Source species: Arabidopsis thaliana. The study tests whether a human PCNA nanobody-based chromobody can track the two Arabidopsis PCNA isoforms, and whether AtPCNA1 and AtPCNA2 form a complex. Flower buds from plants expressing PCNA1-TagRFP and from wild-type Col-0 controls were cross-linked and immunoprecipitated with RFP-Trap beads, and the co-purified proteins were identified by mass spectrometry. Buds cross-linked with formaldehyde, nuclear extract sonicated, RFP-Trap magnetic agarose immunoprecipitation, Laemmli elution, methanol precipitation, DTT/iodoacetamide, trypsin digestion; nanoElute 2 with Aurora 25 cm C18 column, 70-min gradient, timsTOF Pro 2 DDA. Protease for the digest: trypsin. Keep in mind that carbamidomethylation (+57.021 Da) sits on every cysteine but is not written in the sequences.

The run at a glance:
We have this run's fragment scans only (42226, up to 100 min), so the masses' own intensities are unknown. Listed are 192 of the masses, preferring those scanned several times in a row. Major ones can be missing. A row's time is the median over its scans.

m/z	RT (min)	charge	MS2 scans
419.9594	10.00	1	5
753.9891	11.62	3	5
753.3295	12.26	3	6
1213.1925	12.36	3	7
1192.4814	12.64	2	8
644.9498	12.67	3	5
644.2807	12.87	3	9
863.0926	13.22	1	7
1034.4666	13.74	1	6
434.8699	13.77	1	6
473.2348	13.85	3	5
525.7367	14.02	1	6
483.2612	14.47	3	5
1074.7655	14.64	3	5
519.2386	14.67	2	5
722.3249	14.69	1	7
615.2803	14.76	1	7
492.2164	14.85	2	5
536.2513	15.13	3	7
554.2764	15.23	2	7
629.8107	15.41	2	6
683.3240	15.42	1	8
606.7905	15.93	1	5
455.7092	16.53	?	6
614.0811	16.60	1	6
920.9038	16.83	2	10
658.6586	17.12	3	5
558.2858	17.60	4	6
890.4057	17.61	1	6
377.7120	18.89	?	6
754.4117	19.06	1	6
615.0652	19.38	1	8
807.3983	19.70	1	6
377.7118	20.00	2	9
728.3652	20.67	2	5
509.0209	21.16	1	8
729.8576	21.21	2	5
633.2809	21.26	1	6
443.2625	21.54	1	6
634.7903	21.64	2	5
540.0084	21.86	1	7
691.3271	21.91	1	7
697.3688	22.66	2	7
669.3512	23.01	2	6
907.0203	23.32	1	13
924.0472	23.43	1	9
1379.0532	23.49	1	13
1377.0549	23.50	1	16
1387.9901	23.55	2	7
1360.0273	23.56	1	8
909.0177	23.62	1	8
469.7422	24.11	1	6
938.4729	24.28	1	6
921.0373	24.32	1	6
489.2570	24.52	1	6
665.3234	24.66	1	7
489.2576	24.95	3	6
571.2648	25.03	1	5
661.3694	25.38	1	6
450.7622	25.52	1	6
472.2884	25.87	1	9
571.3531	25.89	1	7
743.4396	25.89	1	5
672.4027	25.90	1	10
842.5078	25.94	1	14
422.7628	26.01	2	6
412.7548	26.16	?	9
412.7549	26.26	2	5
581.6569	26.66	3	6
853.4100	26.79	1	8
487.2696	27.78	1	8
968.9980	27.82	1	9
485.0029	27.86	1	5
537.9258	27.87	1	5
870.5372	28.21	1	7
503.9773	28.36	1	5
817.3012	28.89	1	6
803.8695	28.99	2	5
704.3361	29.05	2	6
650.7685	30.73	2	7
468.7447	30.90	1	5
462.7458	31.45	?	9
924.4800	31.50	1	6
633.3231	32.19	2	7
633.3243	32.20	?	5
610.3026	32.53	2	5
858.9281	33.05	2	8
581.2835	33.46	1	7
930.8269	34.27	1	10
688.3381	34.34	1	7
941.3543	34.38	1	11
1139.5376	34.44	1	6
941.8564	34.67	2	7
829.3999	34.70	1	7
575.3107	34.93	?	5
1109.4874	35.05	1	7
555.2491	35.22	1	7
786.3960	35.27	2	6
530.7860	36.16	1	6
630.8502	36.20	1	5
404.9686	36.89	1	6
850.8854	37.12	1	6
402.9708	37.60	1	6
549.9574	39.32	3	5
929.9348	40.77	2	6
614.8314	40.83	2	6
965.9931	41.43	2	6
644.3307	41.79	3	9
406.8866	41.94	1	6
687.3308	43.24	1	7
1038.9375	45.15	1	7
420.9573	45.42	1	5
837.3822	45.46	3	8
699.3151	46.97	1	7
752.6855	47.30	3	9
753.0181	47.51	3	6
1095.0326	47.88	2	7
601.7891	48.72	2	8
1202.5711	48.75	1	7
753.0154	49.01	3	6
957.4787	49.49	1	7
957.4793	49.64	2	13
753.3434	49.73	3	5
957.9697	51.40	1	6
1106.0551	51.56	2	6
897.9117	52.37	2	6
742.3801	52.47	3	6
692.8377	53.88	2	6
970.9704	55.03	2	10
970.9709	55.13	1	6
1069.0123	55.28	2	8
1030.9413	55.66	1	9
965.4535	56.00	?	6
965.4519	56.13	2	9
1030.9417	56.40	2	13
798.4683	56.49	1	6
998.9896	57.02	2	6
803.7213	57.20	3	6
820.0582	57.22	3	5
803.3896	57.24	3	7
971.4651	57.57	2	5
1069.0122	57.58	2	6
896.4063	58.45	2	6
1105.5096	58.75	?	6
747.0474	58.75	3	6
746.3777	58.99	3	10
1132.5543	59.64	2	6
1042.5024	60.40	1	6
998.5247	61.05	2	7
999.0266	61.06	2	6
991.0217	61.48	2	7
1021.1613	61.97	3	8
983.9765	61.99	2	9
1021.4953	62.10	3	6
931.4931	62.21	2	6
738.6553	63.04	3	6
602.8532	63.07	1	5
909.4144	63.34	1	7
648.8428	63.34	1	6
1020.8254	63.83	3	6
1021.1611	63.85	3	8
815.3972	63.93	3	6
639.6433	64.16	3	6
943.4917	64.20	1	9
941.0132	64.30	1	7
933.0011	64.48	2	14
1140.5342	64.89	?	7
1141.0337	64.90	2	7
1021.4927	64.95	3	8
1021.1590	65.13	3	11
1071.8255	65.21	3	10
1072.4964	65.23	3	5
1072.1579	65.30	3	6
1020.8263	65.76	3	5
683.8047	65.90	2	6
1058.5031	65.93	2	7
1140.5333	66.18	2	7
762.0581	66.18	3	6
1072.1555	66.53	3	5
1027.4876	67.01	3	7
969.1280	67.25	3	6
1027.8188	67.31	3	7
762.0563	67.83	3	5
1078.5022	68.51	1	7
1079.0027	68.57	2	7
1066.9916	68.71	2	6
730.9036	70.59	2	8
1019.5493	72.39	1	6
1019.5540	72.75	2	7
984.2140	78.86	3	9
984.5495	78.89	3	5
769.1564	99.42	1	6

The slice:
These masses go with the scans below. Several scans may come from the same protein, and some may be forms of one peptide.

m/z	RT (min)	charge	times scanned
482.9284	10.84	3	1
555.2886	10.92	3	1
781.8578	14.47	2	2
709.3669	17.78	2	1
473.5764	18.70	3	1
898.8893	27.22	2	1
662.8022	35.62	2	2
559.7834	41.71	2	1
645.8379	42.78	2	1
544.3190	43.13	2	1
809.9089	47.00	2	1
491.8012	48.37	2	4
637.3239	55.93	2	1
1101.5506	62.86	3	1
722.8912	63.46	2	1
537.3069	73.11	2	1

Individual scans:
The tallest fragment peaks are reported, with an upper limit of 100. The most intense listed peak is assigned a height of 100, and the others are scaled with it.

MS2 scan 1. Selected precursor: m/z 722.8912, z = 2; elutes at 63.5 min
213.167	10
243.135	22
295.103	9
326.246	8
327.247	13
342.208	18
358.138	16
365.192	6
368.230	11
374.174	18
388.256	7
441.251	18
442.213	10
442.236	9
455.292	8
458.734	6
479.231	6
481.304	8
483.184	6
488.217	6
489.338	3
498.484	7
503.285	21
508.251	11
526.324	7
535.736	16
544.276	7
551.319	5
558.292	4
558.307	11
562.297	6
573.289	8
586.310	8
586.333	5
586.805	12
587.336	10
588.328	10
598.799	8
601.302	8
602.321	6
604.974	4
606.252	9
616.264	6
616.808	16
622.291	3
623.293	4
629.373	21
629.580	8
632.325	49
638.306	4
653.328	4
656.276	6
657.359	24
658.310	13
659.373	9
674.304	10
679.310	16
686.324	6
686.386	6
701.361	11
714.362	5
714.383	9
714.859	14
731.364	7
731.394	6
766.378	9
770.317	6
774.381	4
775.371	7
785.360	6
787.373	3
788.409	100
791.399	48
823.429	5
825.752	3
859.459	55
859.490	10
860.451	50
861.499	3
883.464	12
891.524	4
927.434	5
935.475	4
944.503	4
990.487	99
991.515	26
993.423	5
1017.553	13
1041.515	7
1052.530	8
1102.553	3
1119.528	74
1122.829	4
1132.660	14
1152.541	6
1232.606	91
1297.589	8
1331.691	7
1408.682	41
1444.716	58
Best candidate: IVLEMAGVEN(deam)ALGK - 0.99
From: Small ribosomal subunit protein uS5c (rps5, P93014)
Interpreted peaks: 243.14 = int LE; 326.25 = b3; 374.17 = int LEM; 388.26 = y4; 455.29 = b4; 503.29 = y5; 586.33 = b5; 616.81 = y12++; 629.37 = a6; 632.33 = y6; 657.36 = b6; 686.39 = a7; 714.36 = y7-NH3; 714.38 = b7; 731.39 = y7; 788.41 = y8; 859.46 = y9; 990.49 = y10; 1119.53 = y11; 1232.61 = y12; 1331.69 = y13

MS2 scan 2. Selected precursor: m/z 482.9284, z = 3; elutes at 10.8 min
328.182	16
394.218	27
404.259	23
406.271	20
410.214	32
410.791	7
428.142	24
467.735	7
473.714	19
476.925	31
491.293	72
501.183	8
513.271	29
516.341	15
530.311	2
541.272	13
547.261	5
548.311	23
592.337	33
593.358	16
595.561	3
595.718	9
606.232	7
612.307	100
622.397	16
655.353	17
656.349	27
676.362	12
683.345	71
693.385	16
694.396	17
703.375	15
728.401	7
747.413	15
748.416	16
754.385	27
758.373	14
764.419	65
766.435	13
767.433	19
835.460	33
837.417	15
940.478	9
Best candidate: RPASEAAATTSTKR - 0.99
From: Probable transcription factor At1g61730 (At1g61730, Q9SYA9)
Interpreted peaks: 394.22 = b4-H2O; 404.26 = y3; 476.93 = precursor-H2O+++; 491.29 = y4; 541.27 = b5; 592.34 = y5; 612.31 = b6; 655.35 = a7; 676.36 = y6-NH3; 683.35 = b7; 693.39 = y6; 754.39 = b8; 764.42 = y7; 835.46 = y8; 837.42 = b9-H2O

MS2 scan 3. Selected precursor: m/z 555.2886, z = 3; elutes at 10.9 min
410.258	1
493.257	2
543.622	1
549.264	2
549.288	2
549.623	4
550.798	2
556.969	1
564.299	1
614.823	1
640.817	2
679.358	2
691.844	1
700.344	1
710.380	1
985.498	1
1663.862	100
Best candidate: SGTKRPASEAAATTSTK - 0.60
From: Probable transcription factor At1g61730 (At1g61730, Q9SYA9), if the peptide is right
Interpreted peaks: 493.26 = b10++; 549.29 = precursor-H2O+++; 549.62 = precursor-NH3+++; 564.30 = b12++; 614.82 = b13++; 679.36 = y7; 700.34 = b15-NH3++; 985.50 = b10; 1663.86 = precursor

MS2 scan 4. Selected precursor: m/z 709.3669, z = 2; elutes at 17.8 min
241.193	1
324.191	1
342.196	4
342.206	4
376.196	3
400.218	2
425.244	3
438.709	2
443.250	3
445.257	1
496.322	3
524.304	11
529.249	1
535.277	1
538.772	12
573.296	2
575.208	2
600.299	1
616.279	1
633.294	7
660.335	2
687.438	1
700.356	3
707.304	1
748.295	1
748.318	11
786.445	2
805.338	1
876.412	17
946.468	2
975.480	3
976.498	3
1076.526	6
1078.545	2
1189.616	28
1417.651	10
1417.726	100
Best candidate: DIITVKDEQNSR - 0.99
From: Small ribosomal subunit protein uS4c (rps4, P56799)
Interpreted peaks: 324.19 = b3-H2O; 342.21 = b3; 376.20 = y3; 425.24 = b4-H2O; 438.71 = y7++; 443.25 = b4; 524.30 = b5-H2O; 538.77 = y9++; 616.28 = y5-NH3; 633.29 = y5; 700.36 = precursor-H2O++; 748.32 = y6; 876.41 = y7; 975.48 = y8; 1076.53 = y9; 1189.62 = y10; 1417.73 = precursor

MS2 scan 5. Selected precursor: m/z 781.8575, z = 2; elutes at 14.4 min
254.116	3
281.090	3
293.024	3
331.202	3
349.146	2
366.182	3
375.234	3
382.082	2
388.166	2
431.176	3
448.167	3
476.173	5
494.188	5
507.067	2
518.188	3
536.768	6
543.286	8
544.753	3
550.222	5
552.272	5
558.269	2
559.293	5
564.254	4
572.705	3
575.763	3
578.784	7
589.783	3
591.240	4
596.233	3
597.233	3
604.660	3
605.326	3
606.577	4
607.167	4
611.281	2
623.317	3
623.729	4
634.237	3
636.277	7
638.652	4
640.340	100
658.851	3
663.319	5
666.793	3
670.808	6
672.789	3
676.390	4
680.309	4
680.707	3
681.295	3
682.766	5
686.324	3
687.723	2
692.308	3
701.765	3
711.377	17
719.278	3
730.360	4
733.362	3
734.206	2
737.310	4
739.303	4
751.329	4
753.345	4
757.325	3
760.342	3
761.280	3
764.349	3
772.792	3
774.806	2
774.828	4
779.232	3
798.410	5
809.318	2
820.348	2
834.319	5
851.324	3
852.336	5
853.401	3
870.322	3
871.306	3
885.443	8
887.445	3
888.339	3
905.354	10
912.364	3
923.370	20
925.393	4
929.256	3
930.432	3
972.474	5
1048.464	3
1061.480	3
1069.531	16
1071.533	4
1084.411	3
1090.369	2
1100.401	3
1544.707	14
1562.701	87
Best candidate: GFSDSPSSSAPPPSSR - 0.99
From: mRNA cap guanine-N(7) methyltransferase 1 (At3g20650, Q9LHQ7)
Interpreted peaks: 476.17 = b5-H2O; 494.19 = b5; 543.29 = y5; 578.78 = y12++; 591.24 = b6; 623.32 = y6-NH3; 640.34 = y6; 670.81 = y14-H2O++; 711.38 = y7; 753.35 = y15++; 798.41 = y8; 834.32 = b9-H2O; 852.34 = b9; 885.44 = y9; 905.35 = b10-H2O; 923.37 = b10; 972.47 = y10; 1069.53 = y11; 1562.70 = precursor

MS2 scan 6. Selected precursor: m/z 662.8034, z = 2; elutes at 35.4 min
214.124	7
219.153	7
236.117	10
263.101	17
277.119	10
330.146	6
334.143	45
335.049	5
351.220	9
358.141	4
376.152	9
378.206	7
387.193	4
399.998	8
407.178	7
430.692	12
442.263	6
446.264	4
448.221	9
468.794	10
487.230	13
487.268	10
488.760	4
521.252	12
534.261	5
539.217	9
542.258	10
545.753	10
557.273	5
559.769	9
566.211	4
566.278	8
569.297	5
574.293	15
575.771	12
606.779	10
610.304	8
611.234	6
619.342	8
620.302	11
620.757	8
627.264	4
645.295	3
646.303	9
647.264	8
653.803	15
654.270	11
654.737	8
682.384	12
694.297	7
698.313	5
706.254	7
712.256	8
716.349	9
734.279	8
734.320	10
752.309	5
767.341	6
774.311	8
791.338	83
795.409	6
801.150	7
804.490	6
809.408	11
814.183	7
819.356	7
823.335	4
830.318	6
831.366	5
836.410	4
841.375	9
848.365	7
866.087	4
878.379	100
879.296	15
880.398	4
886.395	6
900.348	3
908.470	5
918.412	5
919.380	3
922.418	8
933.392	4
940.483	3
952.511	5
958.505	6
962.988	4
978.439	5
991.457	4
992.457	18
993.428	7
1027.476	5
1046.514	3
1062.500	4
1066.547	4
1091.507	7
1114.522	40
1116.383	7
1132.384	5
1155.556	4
Best candidate: DFALSGCNIDGR - 0.99
From: Xyloglucan endotransglucosylase/hydrolase protein 3 (XTH3, Q9LJR7)
Interpreted peaks: 263.10 = b2; 330.15 = y3-NH3; 334.14 = b3; 430.69 = y8-H2O++; 487.23 = y9-H2O++; 534.26 = b5; 557.27 = y5-NH3; 574.29 = y5; 653.80 = precursor-H2O++; 734.32 = y6; 774.31 = y7-NH3; 791.34 = y7; 878.38 = y8; 978.44 = b9; 991.46 = y9; 1062.50 = y10

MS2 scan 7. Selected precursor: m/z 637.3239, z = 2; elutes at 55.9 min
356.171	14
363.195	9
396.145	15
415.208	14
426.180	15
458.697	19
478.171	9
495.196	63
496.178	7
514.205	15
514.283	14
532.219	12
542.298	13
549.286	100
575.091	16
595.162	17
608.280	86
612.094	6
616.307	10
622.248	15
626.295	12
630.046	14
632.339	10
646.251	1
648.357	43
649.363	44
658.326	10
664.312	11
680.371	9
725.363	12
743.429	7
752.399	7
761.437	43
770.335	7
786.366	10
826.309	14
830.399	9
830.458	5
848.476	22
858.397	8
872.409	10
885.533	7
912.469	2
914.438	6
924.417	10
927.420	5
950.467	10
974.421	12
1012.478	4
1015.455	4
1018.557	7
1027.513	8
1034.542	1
Best candidate: (pyro)-QQWSLVSVESK - 0.99
From: Probable transcription factor At1g61730 (At1g61730, Q9SYA9)
Interpreted peaks: 426.18 = b3; 495.20 = b4-H2O; 496.18 = b4-NH3; 549.29 = y5; 608.28 = b5-H2O; 626.30 = b5; 648.36 = y6; 725.36 = b6; 743.43 = y7-H2O; 761.44 = y7; 830.46 = y8-H2O; 848.48 = y8; 1034.54 = y9

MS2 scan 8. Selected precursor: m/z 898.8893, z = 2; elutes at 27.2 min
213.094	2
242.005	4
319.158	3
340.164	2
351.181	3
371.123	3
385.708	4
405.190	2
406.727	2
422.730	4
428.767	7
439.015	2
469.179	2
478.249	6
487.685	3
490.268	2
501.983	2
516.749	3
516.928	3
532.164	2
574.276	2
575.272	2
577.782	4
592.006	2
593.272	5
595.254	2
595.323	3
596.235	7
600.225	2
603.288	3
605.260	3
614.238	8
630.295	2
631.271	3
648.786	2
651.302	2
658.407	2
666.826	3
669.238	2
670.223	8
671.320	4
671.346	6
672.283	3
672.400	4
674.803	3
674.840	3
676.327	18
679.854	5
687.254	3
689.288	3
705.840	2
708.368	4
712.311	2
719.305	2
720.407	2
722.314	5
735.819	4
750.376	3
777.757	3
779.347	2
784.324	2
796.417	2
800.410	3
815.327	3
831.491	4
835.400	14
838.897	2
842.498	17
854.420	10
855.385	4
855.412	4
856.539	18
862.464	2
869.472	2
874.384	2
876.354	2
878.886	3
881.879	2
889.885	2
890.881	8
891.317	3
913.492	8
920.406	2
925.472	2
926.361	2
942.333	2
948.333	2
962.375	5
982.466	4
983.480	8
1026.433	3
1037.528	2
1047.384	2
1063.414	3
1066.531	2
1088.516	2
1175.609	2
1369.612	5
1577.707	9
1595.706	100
Best candidate: SNPEGDSQFLEDETTK - 0.99
From: mRNA cap guanine-N(7) methyltransferase 1 (At3g20650, Q9LHQ7)
Interpreted peaks: 478.25 = y4; 575.27 = y5-H2O; 593.27 = y5; 600.23 = b6; 614.24 = int PEGDSQ; 669.24 = b7-H2O; 670.22 = b7-NH3; 687.25 = b7; 722.31 = y6; 815.33 = b8; 835.40 = y7; 855.39 = y15++; 889.89 = precursor-H2O++; 962.38 = b9; 982.47 = y8; 1369.61 = y12; 1577.71 = y14-H2O; 1595.71 = y14

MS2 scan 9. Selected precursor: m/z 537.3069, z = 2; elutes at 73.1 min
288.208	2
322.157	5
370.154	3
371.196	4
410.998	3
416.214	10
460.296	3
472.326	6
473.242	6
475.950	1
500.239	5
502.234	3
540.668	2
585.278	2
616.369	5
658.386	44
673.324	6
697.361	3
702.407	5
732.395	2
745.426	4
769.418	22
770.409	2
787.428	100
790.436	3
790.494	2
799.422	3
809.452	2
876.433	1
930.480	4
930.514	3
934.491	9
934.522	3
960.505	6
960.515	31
Best candidate: (+26)-IFEGEALLR - 0.80
From: Small ribosomal subunit protein uS4z (RPS9B, Q9LXG1) (or a close relative), if the peptide is right
Interpreted peaks: 288.21 = y2; 416.21 = b3; 472.33 = y4; 473.24 = b4; 658.39 = y6; 673.32 = b6; 769.42 = y7-H2O; 770.41 = y7-NH3; 787.43 = y7; 934.49 = y8

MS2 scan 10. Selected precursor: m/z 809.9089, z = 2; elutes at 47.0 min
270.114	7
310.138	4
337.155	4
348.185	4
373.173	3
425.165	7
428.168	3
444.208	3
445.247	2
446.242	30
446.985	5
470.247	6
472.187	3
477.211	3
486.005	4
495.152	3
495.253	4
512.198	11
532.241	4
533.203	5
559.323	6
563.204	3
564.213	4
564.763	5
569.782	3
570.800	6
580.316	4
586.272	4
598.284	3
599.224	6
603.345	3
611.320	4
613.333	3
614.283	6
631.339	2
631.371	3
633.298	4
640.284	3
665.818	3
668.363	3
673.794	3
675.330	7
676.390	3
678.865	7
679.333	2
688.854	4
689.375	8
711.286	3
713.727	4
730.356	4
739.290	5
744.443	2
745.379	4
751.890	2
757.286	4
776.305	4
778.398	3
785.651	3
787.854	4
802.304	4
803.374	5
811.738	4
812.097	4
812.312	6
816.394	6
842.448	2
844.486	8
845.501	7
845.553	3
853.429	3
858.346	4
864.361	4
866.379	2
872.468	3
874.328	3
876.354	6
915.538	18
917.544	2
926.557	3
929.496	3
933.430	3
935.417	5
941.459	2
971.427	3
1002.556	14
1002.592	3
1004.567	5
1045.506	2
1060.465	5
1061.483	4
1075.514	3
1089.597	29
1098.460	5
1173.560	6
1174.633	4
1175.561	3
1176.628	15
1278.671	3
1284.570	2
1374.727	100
Best candidate: EDPTSSSATLALPAMK - 0.99
From: Probable transcription factor At1g61730 (At1g61730, Q9SYA9)
Interpreted peaks: 373.17 = int PTSS; 425.17 = b4-H2O; 446.24 = y4; 512.20 = b5-H2O; 559.32 = y5; 599.22 = b6-H2O; 613.33 = y6-NH3; 678.87 = y14-H2O++; 745.38 = y15++; 757.29 = b8-H2O; 844.49 = y8; 858.35 = b9-H2O; 876.35 = b9; 915.54 = y9; 971.43 = b10-H2O; 1002.56 = y10; 1060.47 = b11; 1089.60 = y11; 1173.56 = b12; 1176.63 = y12; 1374.73 = y14

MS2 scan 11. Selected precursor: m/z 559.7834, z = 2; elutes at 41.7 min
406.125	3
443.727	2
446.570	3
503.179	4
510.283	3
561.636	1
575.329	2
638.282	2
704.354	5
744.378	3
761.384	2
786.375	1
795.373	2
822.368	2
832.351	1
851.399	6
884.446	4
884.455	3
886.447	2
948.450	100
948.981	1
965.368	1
Best candidate: GIPM(ox)EELWK - 0.99
From: Small ribosomal subunit protein uS5c (rps5, P93014)
Interpreted peaks: 503.18 = int PM(ox)EE; 575.33 = y4; 704.35 = y5; 786.38 = b7; 851.40 = y6; 884.46 = y7-CH4SO; 948.45 = y7

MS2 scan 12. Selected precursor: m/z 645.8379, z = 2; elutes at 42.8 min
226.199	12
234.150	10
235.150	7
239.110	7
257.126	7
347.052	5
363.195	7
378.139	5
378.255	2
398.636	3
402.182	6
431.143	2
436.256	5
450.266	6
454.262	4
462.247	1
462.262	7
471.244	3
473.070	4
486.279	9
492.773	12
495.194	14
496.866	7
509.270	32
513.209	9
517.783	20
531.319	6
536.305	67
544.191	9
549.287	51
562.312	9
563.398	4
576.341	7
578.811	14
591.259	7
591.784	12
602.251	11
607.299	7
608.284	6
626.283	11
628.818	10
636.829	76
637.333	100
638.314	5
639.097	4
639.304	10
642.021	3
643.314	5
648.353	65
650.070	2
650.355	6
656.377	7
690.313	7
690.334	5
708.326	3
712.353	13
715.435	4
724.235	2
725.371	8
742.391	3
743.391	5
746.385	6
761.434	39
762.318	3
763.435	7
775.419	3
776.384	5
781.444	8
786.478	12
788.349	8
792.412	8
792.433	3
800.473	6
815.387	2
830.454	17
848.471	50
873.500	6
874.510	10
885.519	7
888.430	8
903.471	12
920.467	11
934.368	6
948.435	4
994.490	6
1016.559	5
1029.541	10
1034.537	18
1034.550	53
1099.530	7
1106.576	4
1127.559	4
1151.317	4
Against scan 7, this peptide measures about 17.03 Da heavier. The peaks in common include that scan's y5, y6, y7, y8 and y9. Shifted by that mass: scan 7's b5 to 643.31, b6 to 742.39.
Best candidate: QQWSLVSVESK - 0.99
From: Probable transcription factor At1g61730 (At1g61730, Q9SYA9)
Interpreted peaks: 239.11 = b2-H2O; 257.13 = b2; 462.26 = y4; 509.27 = y9-NH3++; 513.21 = b4-NH3; 517.78 = y9++; 549.29 = y5; 626.28 = b5-NH3; 636.83 = precursor-H2O++; 637.33 = precursor-NH3++; 643.31 = b5; 648.35 = y6; 725.37 = b6-NH3; 742.39 = b6; 761.43 = y7; 830.45 = y8-H2O; 848.47 = y8; 1016.56 = y9-H2O; 1034.55 = y9; 1127.56 = b10-NH3

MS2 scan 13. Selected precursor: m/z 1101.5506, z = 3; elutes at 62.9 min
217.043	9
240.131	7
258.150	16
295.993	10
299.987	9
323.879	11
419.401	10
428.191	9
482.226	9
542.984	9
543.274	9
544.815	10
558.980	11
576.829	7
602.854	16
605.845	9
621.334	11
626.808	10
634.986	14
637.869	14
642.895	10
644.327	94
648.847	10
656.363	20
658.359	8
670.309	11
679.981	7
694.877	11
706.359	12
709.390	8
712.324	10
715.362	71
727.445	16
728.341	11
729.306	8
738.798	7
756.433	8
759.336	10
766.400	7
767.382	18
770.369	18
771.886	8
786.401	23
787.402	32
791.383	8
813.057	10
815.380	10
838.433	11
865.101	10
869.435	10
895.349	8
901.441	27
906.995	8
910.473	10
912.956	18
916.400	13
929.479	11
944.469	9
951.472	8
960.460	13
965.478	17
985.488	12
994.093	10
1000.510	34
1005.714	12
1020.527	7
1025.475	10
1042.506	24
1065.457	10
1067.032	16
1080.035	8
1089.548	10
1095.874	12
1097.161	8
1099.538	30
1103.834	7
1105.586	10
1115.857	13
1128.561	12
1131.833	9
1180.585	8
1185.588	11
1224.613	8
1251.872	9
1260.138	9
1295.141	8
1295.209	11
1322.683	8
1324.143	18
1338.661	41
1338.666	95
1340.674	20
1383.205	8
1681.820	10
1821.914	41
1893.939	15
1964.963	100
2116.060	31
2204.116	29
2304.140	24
Best candidate: NVTDLIMNVGAGGGGGAPVAAAAPAAGGGAAAAPAAEEK - 0.90
From: Large ribosomal subunit protein P1w (RPP1A, Q8LCW9)
Interpreted peaks: 240.13 = int AAP; 258.15 = y2-H2O; 543.27 = b5; 644.33 = y6; 656.36 = b6; 715.36 = y7; 767.38 = y19-H2O++; 770.37 = b7-NH3; 786.40 = y8; 787.40 = b7; 901.44 = b8; 910.47 = y10-H2O; 965.48 = y24-NH3++; 985.49 = y11; 1000.51 = b9; 1025.48 = y12-NH3; 1042.51 = y12; 1095.87 = precursor-NH3+++; 1099.54 = y13; 1128.56 = b11; 1185.59 = b12; 1224.61 = b13-H2O; 1324.14 = y33++; 1338.66 = b15-H2O; 1338.67 = y16; 1893.94 = b22; 1964.96 = b23; 2116.06 = b25-NH3; 2204.12 = b26

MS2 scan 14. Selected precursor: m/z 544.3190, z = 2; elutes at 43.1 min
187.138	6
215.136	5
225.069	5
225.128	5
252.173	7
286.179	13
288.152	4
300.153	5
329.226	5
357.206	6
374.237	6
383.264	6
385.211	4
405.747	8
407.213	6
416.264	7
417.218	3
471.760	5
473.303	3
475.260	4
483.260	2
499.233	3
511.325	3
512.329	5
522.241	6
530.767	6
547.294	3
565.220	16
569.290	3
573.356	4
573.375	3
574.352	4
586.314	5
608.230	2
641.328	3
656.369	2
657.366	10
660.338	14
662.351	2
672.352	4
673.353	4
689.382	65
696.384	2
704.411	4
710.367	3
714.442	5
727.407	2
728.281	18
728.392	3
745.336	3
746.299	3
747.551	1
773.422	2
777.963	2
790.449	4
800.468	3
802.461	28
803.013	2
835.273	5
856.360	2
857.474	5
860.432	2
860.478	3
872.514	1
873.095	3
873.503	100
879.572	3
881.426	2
Best candidate: TIALN(deam)TVNLK - 0.99
From: Probable transcription factor At1g61730 (At1g61730, Q9SYA9)
Interpreted peaks: 215.14 = b2; 286.18 = b3; 300.15 = int ALN(deam); 357.21 = y3-NH3; 374.24 = y3; 473.30 = y4; 574.35 = y5; 672.35 = y6-NH3; 689.38 = y6; 696.38 = b7-H2O; 802.46 = y7; 873.50 = y8

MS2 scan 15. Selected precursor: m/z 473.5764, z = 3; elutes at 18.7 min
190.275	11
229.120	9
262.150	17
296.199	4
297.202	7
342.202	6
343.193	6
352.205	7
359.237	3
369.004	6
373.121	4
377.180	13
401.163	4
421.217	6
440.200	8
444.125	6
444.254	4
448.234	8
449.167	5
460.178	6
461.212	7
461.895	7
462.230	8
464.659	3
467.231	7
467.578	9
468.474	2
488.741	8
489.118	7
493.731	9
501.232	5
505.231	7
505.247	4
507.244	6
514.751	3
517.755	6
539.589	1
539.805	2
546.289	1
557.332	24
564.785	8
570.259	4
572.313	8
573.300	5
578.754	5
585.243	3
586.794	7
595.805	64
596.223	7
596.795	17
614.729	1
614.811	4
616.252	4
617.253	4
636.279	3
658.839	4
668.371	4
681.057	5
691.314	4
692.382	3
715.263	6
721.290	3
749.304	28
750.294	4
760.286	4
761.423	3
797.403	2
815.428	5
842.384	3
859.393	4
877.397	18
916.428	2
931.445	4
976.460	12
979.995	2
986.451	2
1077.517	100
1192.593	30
Relative to scan 4, this peptide measures about 0.99 Da heavier. Recurring here: scan 4's b3. Shifted by that mass: scan 4's y3 to 377.18, y6 to 749.30, y7 to 877.40, y8 to 976.46, y9 to 1077.52.
Best candidate: DIITVKDEQN(deam)SR - 0.99
From: Small ribosomal subunit protein uS4c (rps4, P56799)
Interpreted peaks: 229.12 = b2; 262.15 = y2; 342.20 = b3; 377.18 = y3; 467.58 = precursor-H2O+++; 488.74 = y8++; 501.23 = int KDEQ; 505.23 = y4; 586.79 = y10-H2O++; 595.81 = y10++; 617.25 = y5-NH3; 749.30 = y6; 859.39 = y7-H2O; 877.40 = y7; 976.46 = y8; 1077.52 = y9

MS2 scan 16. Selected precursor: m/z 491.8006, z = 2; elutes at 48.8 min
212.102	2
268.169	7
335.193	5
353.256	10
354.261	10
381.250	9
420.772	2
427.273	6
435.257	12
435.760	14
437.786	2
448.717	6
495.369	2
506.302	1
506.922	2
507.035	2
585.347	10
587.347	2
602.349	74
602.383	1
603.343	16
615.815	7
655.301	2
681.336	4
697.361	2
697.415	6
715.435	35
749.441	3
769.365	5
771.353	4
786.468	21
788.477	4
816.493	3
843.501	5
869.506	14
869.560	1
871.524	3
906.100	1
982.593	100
Best candidate: (+26)-LGALPGLTSK - 0.50
From: Small ribosomal subunit protein uS4c (rps4, P56799), if the peptide is right
Interpreted peaks: 268.17 = b3; 335.19 = y3; 353.26 = a4; 381.25 = b4; 602.35 = y6; 697.42 = y7-H2O; 715.44 = y7; 749.44 = b8; 786.47 = y8; 843.50 = y9; 982.59 = precursor

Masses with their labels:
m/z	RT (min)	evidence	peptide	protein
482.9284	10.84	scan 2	RPASEAAATTSTKR	At1g61730
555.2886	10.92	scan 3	SGTKRPASEAAATTSTK (uncertain)	At1g61730, if the peptide is right
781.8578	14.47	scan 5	GFSDSPSSSAPPPSSR	At3g20650
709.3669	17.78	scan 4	DIITVKDEQNSR	rps4
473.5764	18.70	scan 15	DIITVKDEQN(deam)SR	rps4
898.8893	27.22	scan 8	SNPEGDSQFLEDETTK	At3g20650
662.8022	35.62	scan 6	DFALSGCNIDGR	XTH3
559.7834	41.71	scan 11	GIPM(ox)EELWK	rps5
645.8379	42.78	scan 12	QQWSLVSVESK	At1g61730
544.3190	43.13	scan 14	TIALN(deam)TVNLK	At1g61730
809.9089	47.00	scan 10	EDPTSSSATLALPAMK	At1g61730
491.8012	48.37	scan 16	(+26)-LGALPGLTSK (uncertain)	rps4, if the peptide is right
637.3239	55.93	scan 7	(pyro)-QQWSLVSVESK	At1g61730
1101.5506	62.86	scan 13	NVTDLIMNVGAGGGGGAPVAAAAPAAGGGAAAAPAAEEK	RPP1A
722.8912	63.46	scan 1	IVLEMAGVEN(deam)ALGK	rps5
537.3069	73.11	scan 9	(+26)-IFEGEALLR (uncertain)	RPS9B (or a close relative), if the peptide is right

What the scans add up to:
- Scans 1 and 11: 2 peptides of Small ribosomal subunit protein uS5c (rps5, P93014). These scans cover residues 250-263 and 295-303 of its 303 residues.
- Scans 2, 7, 10, 12 and 14: 4 peptides of Probable transcription factor At1g61730 (At1g61730, Q9SYA9). These scans cover residues 96-105, 108-123, 128-141 and 323-333 of its 376 residues. Scan 3 may belong here too.
- Scans 5 and 8: 2 peptides of mRNA cap guanine-N(7) methyltransferase 1 (At3g20650, Q9LHQ7). These scans cover residues 4-19 and 22-37 of its 370 residues.